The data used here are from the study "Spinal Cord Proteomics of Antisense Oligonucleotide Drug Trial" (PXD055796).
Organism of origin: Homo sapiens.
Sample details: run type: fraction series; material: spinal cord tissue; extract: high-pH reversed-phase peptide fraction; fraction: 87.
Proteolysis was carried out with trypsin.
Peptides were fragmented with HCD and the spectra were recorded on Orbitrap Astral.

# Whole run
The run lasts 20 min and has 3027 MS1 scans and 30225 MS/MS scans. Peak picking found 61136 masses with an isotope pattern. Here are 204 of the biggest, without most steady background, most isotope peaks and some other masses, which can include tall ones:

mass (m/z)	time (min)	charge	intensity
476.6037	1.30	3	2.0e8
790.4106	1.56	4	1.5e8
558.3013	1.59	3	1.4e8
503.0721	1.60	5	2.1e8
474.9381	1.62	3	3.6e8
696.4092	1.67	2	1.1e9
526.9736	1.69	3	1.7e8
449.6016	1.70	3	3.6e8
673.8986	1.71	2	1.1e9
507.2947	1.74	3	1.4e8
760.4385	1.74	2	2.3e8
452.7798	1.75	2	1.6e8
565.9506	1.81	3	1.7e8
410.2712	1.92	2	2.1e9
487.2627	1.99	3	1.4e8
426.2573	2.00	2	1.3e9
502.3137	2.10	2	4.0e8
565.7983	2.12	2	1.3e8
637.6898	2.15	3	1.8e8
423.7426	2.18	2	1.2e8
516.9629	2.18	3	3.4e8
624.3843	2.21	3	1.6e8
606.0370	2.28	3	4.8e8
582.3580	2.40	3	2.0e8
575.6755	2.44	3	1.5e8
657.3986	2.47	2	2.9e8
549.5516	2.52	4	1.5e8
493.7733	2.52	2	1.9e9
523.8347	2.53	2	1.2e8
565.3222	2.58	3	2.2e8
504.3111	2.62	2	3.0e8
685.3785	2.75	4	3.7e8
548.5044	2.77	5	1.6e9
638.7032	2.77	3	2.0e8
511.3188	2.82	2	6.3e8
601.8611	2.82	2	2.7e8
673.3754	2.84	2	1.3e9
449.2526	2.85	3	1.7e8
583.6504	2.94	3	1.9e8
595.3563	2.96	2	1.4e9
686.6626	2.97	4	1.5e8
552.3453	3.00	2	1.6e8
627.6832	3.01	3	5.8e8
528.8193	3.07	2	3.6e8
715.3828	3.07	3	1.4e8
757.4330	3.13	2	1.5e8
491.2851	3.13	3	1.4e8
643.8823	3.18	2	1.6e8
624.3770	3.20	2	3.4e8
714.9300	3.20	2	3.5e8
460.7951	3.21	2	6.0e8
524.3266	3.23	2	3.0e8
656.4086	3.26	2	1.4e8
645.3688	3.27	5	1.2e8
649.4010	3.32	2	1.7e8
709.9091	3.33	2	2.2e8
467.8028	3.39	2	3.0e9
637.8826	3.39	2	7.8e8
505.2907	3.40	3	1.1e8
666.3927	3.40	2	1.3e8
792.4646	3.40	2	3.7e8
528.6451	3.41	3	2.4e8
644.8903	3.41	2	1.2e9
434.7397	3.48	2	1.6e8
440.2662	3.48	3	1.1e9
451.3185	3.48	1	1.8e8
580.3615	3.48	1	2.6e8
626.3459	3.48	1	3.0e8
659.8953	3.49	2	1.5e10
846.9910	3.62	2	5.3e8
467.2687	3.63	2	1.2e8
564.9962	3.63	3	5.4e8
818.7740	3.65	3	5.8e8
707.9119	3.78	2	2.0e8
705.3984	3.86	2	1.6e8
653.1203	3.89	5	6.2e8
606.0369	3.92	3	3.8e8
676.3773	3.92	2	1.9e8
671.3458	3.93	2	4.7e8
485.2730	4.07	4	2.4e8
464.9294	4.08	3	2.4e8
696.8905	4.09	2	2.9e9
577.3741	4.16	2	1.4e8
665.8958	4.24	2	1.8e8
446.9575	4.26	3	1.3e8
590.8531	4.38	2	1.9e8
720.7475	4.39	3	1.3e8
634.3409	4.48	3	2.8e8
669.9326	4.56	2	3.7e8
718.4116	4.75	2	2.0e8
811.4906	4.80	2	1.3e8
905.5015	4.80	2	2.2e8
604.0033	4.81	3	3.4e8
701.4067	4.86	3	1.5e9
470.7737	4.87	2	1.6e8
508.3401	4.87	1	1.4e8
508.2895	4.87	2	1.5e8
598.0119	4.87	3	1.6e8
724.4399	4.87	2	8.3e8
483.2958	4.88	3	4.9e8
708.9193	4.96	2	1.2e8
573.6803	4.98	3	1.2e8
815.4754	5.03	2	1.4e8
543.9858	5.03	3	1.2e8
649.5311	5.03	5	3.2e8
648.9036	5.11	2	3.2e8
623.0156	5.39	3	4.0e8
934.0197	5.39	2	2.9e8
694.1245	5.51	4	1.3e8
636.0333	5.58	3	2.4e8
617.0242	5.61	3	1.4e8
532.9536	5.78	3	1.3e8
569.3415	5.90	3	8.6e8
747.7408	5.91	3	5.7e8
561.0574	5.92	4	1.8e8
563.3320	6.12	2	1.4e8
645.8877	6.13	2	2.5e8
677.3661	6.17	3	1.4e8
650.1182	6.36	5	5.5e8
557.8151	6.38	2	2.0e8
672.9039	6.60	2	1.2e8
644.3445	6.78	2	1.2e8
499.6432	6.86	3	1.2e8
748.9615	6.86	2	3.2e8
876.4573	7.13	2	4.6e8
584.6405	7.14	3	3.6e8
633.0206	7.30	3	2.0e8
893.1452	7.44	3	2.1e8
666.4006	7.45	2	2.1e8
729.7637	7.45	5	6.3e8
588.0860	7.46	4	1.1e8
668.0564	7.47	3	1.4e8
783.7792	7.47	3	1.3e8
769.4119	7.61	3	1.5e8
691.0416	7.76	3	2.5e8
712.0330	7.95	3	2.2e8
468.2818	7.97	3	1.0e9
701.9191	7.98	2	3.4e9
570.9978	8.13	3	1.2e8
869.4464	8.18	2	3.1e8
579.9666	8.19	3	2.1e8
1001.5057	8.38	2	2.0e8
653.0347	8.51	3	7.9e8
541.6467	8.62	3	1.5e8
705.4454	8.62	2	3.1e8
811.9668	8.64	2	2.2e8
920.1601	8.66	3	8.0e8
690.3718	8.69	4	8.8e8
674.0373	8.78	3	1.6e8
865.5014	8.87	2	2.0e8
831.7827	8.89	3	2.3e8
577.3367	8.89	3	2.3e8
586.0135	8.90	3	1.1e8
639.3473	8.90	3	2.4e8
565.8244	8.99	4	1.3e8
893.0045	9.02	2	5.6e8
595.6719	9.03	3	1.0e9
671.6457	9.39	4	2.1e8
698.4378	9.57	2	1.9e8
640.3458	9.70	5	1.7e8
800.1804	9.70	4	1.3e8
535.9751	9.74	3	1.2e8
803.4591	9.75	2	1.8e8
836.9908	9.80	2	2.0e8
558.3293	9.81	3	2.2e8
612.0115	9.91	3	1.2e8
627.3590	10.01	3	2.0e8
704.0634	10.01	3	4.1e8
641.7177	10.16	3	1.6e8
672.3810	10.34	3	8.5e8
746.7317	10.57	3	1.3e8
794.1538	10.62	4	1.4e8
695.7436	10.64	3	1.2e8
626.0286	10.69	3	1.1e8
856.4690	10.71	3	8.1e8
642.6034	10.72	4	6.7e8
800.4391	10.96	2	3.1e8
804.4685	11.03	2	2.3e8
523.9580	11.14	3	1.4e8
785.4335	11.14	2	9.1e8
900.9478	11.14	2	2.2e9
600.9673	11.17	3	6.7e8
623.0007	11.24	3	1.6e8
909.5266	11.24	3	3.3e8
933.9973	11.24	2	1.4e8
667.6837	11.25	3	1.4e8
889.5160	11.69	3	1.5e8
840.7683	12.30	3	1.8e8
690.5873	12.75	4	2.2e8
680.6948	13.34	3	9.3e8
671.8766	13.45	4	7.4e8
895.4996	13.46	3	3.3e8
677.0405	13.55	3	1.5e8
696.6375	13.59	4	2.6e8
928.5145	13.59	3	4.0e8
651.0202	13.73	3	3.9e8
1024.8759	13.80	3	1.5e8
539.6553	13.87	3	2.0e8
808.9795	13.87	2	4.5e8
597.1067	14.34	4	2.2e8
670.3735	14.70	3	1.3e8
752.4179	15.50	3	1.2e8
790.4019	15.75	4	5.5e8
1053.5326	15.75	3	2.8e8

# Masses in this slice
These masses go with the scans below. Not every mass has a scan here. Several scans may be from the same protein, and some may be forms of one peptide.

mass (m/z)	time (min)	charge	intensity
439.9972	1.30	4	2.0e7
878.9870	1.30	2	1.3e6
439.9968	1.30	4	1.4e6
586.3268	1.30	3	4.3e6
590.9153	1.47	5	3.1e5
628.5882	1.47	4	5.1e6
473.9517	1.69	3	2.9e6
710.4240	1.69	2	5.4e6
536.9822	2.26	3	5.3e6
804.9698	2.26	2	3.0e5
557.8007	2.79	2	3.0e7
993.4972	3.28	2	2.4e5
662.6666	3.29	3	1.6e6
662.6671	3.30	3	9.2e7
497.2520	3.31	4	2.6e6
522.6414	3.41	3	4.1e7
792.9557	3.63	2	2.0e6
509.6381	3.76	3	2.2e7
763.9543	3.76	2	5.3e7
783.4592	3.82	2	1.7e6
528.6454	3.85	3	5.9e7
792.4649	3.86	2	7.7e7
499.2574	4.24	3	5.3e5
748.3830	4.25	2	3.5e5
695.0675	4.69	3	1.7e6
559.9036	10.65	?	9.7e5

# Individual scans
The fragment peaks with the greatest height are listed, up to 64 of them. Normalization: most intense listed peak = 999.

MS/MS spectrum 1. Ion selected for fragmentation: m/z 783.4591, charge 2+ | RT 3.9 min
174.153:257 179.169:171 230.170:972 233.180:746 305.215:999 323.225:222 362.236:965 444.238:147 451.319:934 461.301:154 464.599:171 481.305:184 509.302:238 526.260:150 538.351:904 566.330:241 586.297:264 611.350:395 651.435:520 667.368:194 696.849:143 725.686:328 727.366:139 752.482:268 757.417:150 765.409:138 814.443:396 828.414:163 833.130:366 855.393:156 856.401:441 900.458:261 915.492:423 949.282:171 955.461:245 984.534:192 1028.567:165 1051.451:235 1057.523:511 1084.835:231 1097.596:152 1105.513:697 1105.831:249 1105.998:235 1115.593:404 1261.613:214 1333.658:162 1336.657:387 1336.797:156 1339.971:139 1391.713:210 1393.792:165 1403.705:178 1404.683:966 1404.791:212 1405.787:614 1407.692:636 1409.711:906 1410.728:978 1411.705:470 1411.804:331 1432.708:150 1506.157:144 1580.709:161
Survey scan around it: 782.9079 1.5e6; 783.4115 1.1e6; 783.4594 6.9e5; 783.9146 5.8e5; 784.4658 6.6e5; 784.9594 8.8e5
Possible sequences:
- [TMTpro]-GVD[Dehydrated]AQGTLSK[TMTpro]	0.85
From: Myelin basic protein (MBP, P02686)
Annotated peaks:
ion	m/z
cleaved tag	305.22
b1	362.24
y1	451.32
b2	461.30
y2	538.35
b4-H2O	611.35
y3	651.44
y4	752.48
b5	757.42
b6	814.44
b7	915.49
b8	1028.57
b9-H2O	1097.60
b9	1115.59

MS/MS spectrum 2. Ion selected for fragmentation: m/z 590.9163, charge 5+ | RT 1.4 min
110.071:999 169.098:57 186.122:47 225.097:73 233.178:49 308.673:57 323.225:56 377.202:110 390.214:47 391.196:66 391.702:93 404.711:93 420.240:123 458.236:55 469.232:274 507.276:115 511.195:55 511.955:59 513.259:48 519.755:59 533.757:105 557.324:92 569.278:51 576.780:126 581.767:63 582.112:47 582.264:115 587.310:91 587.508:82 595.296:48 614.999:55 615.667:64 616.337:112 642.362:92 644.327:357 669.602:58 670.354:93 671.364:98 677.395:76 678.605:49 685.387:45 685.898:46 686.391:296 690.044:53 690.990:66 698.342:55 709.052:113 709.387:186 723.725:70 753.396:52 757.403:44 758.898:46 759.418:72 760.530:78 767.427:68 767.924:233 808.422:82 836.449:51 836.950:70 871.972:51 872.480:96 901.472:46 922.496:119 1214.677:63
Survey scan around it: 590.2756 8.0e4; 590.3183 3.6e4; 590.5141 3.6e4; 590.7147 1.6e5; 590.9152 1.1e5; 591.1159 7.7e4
Possible sequences:
- [TMTpro]-DSHHPARTAHYGSLPQ[Deamidated]K[TMTpro]SHGR picked at isotope +2	0.40
From: Myelin basic protein (MBP, P02686), if the peptide is right
Annotated peaks:
ion	m/z
immonium H	110.07
internal PA	169.10
b4++	391.20
b1	420.24
b2	507.28
a3	616.34
b3	644.33
y10-H2O++	677.40
y10++	686.39
y11-NH3++	759.42
y11++	767.92
y12++	836.45
y12++ M+1	836.95
y13++	871.97
y13++ M+1	872.48
y14++	922.50

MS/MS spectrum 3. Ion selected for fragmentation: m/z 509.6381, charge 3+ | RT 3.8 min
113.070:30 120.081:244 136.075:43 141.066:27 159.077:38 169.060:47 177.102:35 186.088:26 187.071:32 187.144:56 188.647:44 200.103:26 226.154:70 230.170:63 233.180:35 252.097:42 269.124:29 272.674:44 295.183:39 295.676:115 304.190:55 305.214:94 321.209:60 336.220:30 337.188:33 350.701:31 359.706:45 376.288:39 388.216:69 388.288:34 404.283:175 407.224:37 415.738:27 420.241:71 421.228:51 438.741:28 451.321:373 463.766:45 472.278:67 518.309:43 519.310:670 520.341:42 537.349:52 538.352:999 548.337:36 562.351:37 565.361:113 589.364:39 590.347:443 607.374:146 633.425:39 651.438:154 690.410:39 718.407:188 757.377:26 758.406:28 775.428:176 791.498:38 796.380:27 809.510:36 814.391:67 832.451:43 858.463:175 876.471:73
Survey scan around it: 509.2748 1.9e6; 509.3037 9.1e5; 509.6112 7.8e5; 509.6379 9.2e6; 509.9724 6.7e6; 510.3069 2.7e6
Compared with scan 1, this peptide measures about 39.01 Da lighter. Recurring here: scan 1's y1, y2 and y3. Shifted by that mass: scan 1's b5 to 718.41 (b4 here), b6 to 775.43 (b5 here), b7 to 876.47 (b6 here).
Possible sequences:
- [TMTpro]-VDAQGTLSK[TMTpro]	0.99
From: Myelin basic protein (MBP, P02686)
Annotated peaks:
ion	m/z
internal GT-H2O	141.07
internal GT	159.08
internal QG	186.09
internal DA	187.07
internal AQ	200.10
cleaved tag	305.21
a1	376.29
b1	404.28
y1	451.32
b2	519.31
y2-H2O	520.34
y2	538.35
a3	562.35
b3	590.35
y3-H2O	633.43
y3	651.44
a4	690.41
b4	718.41
b5-NH3	758.41
b5	775.43
y5-H2O	791.50
y5	809.51
b6-H2O	858.46
b6	876.47

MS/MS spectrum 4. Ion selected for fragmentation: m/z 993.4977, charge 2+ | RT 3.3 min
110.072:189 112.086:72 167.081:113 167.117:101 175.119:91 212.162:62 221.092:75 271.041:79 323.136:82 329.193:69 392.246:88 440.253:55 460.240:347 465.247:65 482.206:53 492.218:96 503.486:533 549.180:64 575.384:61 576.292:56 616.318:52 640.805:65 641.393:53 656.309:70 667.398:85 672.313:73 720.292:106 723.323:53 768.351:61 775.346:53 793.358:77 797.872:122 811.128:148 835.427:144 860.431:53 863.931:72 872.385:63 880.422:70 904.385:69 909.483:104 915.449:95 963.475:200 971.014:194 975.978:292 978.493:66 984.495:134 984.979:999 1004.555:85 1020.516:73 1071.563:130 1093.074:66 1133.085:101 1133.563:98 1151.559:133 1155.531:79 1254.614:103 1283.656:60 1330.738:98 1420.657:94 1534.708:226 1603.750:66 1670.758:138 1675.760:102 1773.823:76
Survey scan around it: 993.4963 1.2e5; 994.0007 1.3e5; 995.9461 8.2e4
Possible sequences:
- [TMTpro]-SWGAEGQRPGFGYGGR	0.65
From: Myelin basic protein (MBP, P02686), if the peptide is right
Annotated peaks:
ion	m/z
immonium R-NH3	112.09
y1	175.12
b1	392.25
y5-NH3	492.22
y11++	576.29
y12++	640.81
y6	656.31
y8-NH3	793.36
y15++	797.87
b5	835.43
p-H2O++	984.50
p-NH3++	984.98
b7	1020.52
y11	1151.56

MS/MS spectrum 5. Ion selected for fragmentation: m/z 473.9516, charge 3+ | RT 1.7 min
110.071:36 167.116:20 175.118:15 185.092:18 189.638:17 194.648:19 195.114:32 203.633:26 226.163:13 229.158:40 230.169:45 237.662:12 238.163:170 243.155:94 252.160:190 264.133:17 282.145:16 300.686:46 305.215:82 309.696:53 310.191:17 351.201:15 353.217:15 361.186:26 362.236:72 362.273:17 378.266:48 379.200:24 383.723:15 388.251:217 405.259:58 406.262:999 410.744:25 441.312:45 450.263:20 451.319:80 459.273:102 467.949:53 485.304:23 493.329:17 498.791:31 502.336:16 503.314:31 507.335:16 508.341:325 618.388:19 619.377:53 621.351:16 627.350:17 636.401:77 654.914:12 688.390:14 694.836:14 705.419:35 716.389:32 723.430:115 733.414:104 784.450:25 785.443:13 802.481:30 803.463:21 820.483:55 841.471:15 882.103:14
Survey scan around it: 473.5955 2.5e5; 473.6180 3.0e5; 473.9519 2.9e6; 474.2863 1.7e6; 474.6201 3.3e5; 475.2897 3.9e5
Possible sequences:
- [TMTpro]-TPPPSQGK[TMTpro]	0.99
From: Myelin basic protein (MBP, P02686)
Annotated peaks:
ion	m/z
internal PP-CO	167.12
internal PS	185.09
internal PP	195.11
y1++	226.16
internal PPS-H2O	264.13
internal PPS	282.15
cleaved tag	305.22
y3-NH3++	310.19
y4-H2O++	353.22
a1	378.27
internal PPPS	379.20
b1	406.26
y5++	410.74
y6-H2O++	450.26
y1	451.32
y6++	459.27
p-H2O+++	467.95
b2-H2O	485.30
y7-H2O++	498.79
b2	503.31
y2	508.34
y3-H2O	618.39
y3-NH3	619.38
y3	636.40
y4-H2O	705.42
y4	723.43
b5	784.45
y5-NH3	803.46
y5	820.48

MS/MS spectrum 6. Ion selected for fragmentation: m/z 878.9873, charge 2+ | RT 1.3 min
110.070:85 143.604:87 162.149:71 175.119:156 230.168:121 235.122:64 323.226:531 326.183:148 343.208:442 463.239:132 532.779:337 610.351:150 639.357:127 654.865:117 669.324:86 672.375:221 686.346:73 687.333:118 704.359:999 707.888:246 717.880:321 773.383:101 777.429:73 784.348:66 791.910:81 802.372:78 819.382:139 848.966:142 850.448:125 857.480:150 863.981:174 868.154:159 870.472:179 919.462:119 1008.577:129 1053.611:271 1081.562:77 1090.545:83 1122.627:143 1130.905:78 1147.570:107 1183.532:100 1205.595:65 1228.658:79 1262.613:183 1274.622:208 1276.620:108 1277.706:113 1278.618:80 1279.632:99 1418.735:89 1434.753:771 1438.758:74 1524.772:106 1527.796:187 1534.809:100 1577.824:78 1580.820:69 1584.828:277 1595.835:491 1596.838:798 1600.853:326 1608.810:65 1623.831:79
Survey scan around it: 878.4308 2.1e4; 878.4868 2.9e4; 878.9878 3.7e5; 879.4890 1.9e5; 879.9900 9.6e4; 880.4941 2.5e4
Possible sequences:
- [TMTpro]-GSGK[TMTpro]DSHHPAR	0.99
From: Myelin basic protein (MBP, P02686)
Annotated peaks:
ion	m/z
immonium H	110.07
y1	175.12
y3-NH3	326.18
y3	343.21
y4-NH3	463.24
b7++	639.36
y9++	654.87
y6-H2O	686.35
y6-NH3	687.33
y6	704.36
b8++	707.89
y7	819.38
p-NH3++	870.47
b5	1053.61
b6-H2O	1122.63
b7	1277.71

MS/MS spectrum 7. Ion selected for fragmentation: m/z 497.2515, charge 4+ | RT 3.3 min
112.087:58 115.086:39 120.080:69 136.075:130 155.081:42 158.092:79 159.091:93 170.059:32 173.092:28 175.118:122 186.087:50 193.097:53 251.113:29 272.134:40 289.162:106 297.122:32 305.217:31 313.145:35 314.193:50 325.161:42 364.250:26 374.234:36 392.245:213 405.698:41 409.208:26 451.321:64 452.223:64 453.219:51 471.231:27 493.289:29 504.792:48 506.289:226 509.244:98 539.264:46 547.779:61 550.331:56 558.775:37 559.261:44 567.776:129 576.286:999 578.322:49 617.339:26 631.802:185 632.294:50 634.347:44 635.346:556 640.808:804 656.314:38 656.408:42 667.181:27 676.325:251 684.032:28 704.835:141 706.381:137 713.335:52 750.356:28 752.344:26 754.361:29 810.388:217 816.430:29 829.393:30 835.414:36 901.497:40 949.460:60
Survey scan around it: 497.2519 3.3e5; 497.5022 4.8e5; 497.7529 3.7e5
Possible sequences:
- [TMTpro]-SWGAEGQRPGFGYGGR	0.99
From: Myelin basic protein (MBP, P02686)
Annotated peaks:
ion	m/z
immonium R-NH3	112.09
immonium F	120.08
immonium Y	136.08
internal PG	155.08
y1-NH3	158.09
immonium W	159.09
y1	175.12
internal GQ	186.09
y3-NH3	272.13
y3	289.16
a1	364.25
b1	392.25
y8++	405.70
y4	452.22
internal EGQR	471.23
y5	509.24
y10-NH3++	539.26
y10++	547.78
a2	550.33
y11-NH3++	567.78
y11++	576.29
b2	578.32
b3-H2O	617.34
y12-H2O++	631.80
y12-NH3++	632.29
b3	635.35
y12++	640.81
y6	656.31
y13++	676.33
y14++	704.84
b4	706.38
y7	713.34
y8	810.39
b5	835.41
y9-NH3	949.46

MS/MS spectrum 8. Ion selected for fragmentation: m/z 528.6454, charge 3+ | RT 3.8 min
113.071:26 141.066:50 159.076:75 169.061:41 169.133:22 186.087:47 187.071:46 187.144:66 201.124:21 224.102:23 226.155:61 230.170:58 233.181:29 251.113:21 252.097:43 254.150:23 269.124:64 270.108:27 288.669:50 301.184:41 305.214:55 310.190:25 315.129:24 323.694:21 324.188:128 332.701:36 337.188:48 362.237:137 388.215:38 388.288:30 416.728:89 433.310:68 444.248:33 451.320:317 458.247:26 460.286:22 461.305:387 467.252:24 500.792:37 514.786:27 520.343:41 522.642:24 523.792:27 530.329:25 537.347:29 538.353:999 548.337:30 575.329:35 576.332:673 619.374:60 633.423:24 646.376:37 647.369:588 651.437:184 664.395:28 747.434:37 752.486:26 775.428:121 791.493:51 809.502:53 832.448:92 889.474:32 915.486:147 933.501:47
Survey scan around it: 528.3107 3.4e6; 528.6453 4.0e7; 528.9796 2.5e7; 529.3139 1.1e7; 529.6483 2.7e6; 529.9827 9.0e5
Against scan 1, this peptide measures about 18.01 Da heavier. Shared peaks include that scan's b1, b2, y1, y2, y3 and y4. Moved by the same mass: that scan's b5 to 775.43, b6 to 832.45, b7 to 933.50.
Possible sequences:
- [TMTpro]-GVDAQGTLSK[TMTpro]	0.99
From: Myelin basic protein (MBP, P02686)
Annotated peaks:
ion	m/z
internal GT-H2O	141.07
internal GT	159.08
internal QG	186.09
internal DA	187.07
internal LS	201.12
cleaved tag	305.21
internal DAQ	315.13
b1	362.24
a2	433.31
y1	451.32
y6-H2O++	460.29
b2	461.31
y2-H2O	520.34
p-H2O+++	522.64
y2	538.35
a3	548.34
b3	576.33
a4	619.37
y3-H2O	633.42
b4	647.37
y3	651.44
a5	747.43
y4	752.49
b5	775.43
y5-H2O	791.49
y5	809.50
b6	832.45
b7-H2O	915.49
b7	933.50

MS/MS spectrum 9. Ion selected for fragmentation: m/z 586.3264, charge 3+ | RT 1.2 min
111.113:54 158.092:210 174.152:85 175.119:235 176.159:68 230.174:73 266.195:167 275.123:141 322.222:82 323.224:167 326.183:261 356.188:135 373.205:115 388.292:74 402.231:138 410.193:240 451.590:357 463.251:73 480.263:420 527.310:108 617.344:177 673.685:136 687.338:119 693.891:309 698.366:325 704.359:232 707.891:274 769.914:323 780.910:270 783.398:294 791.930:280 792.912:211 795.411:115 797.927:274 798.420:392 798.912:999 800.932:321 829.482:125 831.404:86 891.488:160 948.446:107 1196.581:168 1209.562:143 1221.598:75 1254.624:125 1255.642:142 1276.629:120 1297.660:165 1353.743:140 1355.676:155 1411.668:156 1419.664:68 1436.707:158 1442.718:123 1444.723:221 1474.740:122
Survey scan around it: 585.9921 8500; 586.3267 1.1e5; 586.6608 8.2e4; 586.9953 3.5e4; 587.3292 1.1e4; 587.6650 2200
The same neutral mass as scan 6, in a different charge state and at about the same time. The peaks in common include scan 6's b8++, y1 and y6.
Possible sequences:
- [TMTpro]-GSGK[TMTpro]DSHHPAR	0.95
From: Myelin basic protein (MBP, P02686)
Annotated peaks:
ion	m/z
y1-NH3	158.09
y1	175.12
y3-NH3	326.18
y7++	410.19
y4	480.26
b5++	527.31
y8-H2O++	617.34
y6-NH3	687.34
y10++	698.37
y6	704.36
b8++	707.89
b10++	791.93

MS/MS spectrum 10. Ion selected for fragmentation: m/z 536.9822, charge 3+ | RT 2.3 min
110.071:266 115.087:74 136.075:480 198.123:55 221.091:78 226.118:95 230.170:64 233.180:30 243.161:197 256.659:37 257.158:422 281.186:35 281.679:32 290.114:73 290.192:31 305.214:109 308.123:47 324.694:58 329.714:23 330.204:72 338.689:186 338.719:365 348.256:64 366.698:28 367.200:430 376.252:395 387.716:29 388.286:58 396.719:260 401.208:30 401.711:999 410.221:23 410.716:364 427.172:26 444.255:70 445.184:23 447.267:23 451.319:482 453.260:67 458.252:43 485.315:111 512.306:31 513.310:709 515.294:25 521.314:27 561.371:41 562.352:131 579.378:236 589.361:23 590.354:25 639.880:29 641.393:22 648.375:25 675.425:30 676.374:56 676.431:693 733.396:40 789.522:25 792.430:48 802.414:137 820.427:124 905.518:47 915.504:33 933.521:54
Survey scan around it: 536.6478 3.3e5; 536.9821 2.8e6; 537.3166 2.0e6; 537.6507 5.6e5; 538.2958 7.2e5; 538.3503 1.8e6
Possible sequences:
- [TMTpro]-AHYGSLPQK[TMTpro]	0.99
From: Myelin basic protein (MBP, P02686)
Annotated peaks:
ion	m/z
immonium H	110.07
immonium Y	136.08
internal PQ-CO	198.12
internal YG	221.09
internal PQ	226.12
b2++	257.16
y2-NH3++	281.68
internal YGS-H2O	290.11
y2++	290.19
cleaved tag	305.21
internal YGS	308.12
y3-NH3++	330.20
b3++	338.69
y3++	338.72
a1	348.26
b4++	367.20
b1	376.25
b5-H2O++	401.71
b5++	410.72
internal HYGS	445.18
y1	451.32
b6-H2O++	458.25
a2	485.32
b2	513.31
y2-H2O	561.37
y2-NH3	562.35
y2	579.38
a3	648.38
b3	676.37
y3	676.43
b4	733.40
y4	789.52
a5	792.43
b5-H2O	802.41
b5	820.43
a6	905.52
b6-H2O	915.50
b6	933.52

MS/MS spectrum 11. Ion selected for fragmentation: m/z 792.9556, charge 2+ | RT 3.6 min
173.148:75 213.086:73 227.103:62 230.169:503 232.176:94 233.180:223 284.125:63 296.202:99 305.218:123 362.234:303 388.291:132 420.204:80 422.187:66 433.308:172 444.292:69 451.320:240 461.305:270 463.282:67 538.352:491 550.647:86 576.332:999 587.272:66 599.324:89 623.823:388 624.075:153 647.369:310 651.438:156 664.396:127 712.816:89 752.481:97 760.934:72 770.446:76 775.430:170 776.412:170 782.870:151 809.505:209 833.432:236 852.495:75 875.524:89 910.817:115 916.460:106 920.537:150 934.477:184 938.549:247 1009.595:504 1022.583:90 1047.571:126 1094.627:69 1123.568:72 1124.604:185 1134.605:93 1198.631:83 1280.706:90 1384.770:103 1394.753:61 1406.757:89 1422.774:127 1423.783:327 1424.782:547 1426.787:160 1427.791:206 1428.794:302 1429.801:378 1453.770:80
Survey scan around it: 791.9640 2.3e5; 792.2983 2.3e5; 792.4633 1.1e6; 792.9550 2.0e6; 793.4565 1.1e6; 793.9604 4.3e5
Relative to scan 8, the neutral mass is about 0.98 Da heavier. Shared peaks include scan 8's b2, b3, b4, y1, y2, y3, y4 and y5. Moved by the same mass: scan 8's b5 to 776.41, b6 to 833.43, b7 to 934.48.
Possible sequences:
- [TMTpro]-GVDAQ[Deamidated]GTLSK[TMTpro]	0.99
From: Myelin basic protein (MBP, P02686)
Annotated peaks:
ion	m/z
b1	362.23
a2	433.31
y1	451.32
b2	461.31
y2	538.35
b3	576.33
b4	647.37
y3	651.44
y4	752.48
b5	776.41
y5	809.51
b6	833.43
y6-H2O	920.54
b7	934.48
y6	938.55
y7	1009.60
b8	1047.57
y8	1124.60
b9	1134.61

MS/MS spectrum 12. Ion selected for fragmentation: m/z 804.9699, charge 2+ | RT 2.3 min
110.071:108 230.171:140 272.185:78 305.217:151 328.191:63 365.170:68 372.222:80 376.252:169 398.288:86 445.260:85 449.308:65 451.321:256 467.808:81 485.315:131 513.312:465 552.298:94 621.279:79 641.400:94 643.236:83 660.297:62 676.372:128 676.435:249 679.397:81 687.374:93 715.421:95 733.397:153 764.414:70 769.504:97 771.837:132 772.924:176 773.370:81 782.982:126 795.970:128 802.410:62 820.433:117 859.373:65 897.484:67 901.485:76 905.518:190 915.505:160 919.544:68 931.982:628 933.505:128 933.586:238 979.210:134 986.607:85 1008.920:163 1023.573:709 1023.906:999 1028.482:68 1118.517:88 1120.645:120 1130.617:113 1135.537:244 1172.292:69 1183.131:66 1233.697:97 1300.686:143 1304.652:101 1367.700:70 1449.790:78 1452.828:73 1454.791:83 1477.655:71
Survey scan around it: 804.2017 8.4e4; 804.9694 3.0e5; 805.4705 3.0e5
The same neutral mass as scan 10, at another charge and at about the same time. The peaks in common include that scan's b1, b2, b3, b4, b5, b6, y1 and y3.
Possible sequences:
- [TMTpro]-AHYGSLPQK[TMTpro]	0.99
From: Myelin basic protein (MBP, P02686)
Annotated peaks:
ion	m/z
immonium H	110.07
cleaved tag	305.22
b1	376.25
y1	451.32
a2	485.32
b2	513.31
b3	676.37
y3	676.44
b4	733.40
p-H2O++	795.97
b5-H2O	802.41
b5	820.43
a6	905.52
b6-H2O	915.51
b6	933.51
y6	933.59
y8	1233.70

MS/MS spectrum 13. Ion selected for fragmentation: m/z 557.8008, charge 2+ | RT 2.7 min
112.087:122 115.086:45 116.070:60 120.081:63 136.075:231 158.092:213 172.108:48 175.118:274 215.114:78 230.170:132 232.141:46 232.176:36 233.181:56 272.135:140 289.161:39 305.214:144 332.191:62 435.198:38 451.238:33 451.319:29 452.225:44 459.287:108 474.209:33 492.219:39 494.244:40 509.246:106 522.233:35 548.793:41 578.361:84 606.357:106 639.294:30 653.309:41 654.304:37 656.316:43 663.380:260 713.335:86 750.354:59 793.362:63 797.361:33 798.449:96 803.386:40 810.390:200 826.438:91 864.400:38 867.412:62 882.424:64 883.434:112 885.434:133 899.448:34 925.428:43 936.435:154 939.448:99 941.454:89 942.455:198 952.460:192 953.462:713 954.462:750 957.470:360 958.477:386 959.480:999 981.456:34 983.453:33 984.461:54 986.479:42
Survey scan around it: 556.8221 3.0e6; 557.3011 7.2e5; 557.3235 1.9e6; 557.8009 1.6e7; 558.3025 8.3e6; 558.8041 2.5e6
Compared with scan 7, this peptide measures about 871.39 Da lighter. Shared peaks include that scan's y1, y3, y4, y5, y6 and y7.
Possible sequences:
- [TMTpro]-PGFGYGGR	0.99
From: Myelin basic protein (MBP, P02686)
Annotated peaks:
ion	m/z
immonium R-NH3	112.09
immonium F	120.08
immonium Y	136.08
y1-NH3	158.09
y1	175.12
y2-NH3	215.11
y2	232.14
y3-NH3	272.14
y3	289.16
cleaved tag	305.21
y4-NH3	435.20
y4	452.23
b2	459.29
y5-NH3	492.22
y5	509.25
p-H2O++	548.79
a3	578.36
b3	606.36
y6-NH3	639.29
y6	656.32
b4	663.38
y7	713.34
a5	798.45
b5	826.44

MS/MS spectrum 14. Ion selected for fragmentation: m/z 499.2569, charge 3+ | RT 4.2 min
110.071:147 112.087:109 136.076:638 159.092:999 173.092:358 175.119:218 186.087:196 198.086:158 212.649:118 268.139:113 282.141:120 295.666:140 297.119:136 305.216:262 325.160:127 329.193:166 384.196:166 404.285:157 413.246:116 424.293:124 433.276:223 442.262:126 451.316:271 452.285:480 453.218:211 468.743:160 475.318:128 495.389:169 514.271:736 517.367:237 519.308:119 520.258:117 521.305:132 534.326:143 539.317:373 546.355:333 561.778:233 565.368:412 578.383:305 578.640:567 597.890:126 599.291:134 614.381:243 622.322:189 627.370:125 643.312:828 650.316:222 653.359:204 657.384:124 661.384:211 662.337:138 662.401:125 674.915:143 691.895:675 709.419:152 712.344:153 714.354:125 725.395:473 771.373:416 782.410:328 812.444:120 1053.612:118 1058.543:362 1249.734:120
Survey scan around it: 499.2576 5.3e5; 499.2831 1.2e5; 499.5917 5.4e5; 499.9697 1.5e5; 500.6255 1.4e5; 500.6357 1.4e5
Possible sequences:
- [TMTpro]-FSWGAEGQRPG	0.99
From: Myelin basic protein (MBP, P02686)
Annotated peaks:
ion	m/z
immonium R-NH3	112.09
immonium W	159.09
y2	173.09
cleaved tag	305.22
y3	329.19
a1	424.29
b1	452.29
y5	514.27
b2-H2O	521.31
b2	539.32
y6	643.31
b9++	662.34
y7	714.35
b3	725.40
y8	771.37
b4	782.41

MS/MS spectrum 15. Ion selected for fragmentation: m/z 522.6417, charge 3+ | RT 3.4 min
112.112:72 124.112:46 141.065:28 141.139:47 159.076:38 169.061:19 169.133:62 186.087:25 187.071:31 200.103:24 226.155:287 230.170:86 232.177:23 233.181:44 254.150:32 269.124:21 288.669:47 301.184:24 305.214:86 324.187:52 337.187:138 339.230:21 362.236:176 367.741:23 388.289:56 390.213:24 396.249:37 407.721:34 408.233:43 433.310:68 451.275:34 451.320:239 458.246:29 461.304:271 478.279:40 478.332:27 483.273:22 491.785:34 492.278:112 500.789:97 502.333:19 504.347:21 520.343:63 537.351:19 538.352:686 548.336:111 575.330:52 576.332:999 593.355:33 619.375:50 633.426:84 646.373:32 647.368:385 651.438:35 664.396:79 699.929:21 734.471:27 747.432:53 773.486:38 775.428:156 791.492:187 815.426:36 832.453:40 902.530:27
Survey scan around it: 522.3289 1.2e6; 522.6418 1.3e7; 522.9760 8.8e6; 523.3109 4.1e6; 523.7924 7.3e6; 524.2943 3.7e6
Possible sequences: no peptide assigned

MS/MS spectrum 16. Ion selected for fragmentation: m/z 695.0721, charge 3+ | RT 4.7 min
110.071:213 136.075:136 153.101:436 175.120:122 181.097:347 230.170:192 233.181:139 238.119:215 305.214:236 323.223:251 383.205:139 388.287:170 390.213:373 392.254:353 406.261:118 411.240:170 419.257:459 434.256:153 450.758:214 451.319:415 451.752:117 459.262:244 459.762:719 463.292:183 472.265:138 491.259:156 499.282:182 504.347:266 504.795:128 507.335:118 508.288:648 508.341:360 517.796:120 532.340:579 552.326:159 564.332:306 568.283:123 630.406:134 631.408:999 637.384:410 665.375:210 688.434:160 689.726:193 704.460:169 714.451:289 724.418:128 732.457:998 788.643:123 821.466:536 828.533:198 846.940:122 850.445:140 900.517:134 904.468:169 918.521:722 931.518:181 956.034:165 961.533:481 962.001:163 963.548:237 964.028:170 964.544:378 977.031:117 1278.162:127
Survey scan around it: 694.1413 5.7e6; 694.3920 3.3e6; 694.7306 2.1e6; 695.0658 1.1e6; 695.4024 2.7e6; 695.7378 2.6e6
Possible sequences:
- [TMTpro]-NIVTPRTPPPSQ[Ammonia-loss]GK[TMTpro]	0.55
From: Myelin basic protein (MBP, P02686), if the peptide is right
Annotated peaks:
ion	m/z
cleaved tag	305.21
b1	419.26
y6++	450.76
y1	451.32
y7++	499.28
a2	504.35
y2	508.34
b2	532.34
b3	631.41
a4	704.46
b4-H2O	714.45
b11-NH3++	724.42
b4	732.46
y6	900.52

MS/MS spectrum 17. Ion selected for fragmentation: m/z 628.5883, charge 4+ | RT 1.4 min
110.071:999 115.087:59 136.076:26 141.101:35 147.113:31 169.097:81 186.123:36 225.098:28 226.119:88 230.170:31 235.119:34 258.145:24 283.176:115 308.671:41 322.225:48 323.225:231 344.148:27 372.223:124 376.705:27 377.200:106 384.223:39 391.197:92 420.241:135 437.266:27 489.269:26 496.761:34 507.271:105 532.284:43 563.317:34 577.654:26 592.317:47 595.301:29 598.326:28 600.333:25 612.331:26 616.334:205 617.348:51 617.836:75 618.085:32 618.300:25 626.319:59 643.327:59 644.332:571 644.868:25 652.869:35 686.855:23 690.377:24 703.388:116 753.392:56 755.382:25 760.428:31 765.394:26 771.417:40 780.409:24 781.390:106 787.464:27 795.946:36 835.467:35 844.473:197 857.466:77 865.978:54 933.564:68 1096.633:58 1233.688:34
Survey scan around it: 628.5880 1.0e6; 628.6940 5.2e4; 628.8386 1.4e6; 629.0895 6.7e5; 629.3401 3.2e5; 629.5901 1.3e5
Possible sequences:
- [TMTpro]-DSHHPAR[Deamidated]TAHYGSLPQK[TMTpro]	0.45
From: Myelin basic protein (MBP, P02686), if the peptide is right
Annotated peaks:
ion	m/z
immonium H	110.07
immonium Y	136.08
internal PA-CO	141.10
internal PA	169.10
internal SH	225.10
internal PQ	226.12
internal HP	235.12
internal GSL	258.15
b4++	391.20
b1	420.24
b2	507.27
y13+++	577.65
b8-H2O++	595.30
a3	616.33
y8++	617.35
b3-H2O	626.32
b3	644.33
y9++	652.87
y10++	703.39
a4	753.39
b4	781.39
y13-NH3++	857.47
y13++	865.98
y6	933.56
y7	1096.63
y8	1233.69

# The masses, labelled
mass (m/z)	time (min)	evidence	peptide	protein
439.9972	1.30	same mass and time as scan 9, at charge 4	[TMTpro]-GSGK[TMTpro]DSHHPAR	MBP
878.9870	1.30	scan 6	[TMTpro]-GSGK[TMTpro]DSHHPAR	MBP
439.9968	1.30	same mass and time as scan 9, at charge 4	[TMTpro]-GSGK[TMTpro]DSHHPAR	MBP
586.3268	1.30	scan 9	[TMTpro]-GSGK[TMTpro]DSHHPAR	MBP
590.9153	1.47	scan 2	[TMTpro]-DSHHPARTAHYGSLPQ[Deamidated]K[TMTpro]SHGR picked at isotope +2 (only a guess)	MBP, if the peptide is right
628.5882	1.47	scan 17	[TMTpro]-DSHHPAR[Deamidated]TAHYGSLPQK[TMTpro] (only a guess)	MBP, if the peptide is right
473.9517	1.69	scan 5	[TMTpro]-TPPPSQGK[TMTpro]	MBP
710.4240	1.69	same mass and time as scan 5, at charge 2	[TMTpro]-TPPPSQGK[TMTpro]	MBP
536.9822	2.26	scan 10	[TMTpro]-AHYGSLPQK[TMTpro]	MBP
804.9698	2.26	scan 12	[TMTpro]-AHYGSLPQK[TMTpro]	MBP
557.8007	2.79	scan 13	[TMTpro]-PGFGYGGR	MBP
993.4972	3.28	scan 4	[TMTpro]-SWGAEGQRPGFGYGGR (uncertain)	MBP, if the peptide is right
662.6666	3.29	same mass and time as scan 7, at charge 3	[TMTpro]-SWGAEGQRPGFGYGGR	MBP
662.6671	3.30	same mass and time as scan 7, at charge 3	[TMTpro]-SWGAEGQRPGFGYGGR	MBP
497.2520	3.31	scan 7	[TMTpro]-SWGAEGQRPGFGYGGR	MBP
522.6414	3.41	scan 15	not assigned	-
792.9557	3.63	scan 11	[TMTpro]-GVDAQ[Deamidated]GTLSK[TMTpro]	MBP
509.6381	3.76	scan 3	[TMTpro]-VDAQGTLSK[TMTpro]	MBP
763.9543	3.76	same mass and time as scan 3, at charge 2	[TMTpro]-VDAQGTLSK[TMTpro]	MBP
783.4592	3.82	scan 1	[TMTpro]-GVD[Dehydrated]AQGTLSK[TMTpro]	MBP
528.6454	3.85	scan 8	[TMTpro]-GVDAQGTLSK[TMTpro]	MBP
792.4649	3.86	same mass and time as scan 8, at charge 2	[TMTpro]-GVDAQGTLSK[TMTpro]	MBP
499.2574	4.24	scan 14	[TMTpro]-FSWGAEGQRPG	MBP
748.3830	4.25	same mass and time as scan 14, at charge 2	[TMTpro]-FSWGAEGQRPG	MBP
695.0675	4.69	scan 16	[TMTpro]-NIVTPRTPPPSQ[Ammonia-loss]GK[TMTpro] (uncertain)	MBP, if the peptide is right
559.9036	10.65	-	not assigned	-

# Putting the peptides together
- Scans 1, 3, 5, 6, 7, 8, 9, 10, 11, 12, 13 and 14: 8 peptides of Myelin basic protein (MBP, P02686). These scans cover residues 189-199, 201-209, 232-239, 248-264 and 277-286 of its 304 residues. Scans 2, 4, 16 and 17 may belong here too.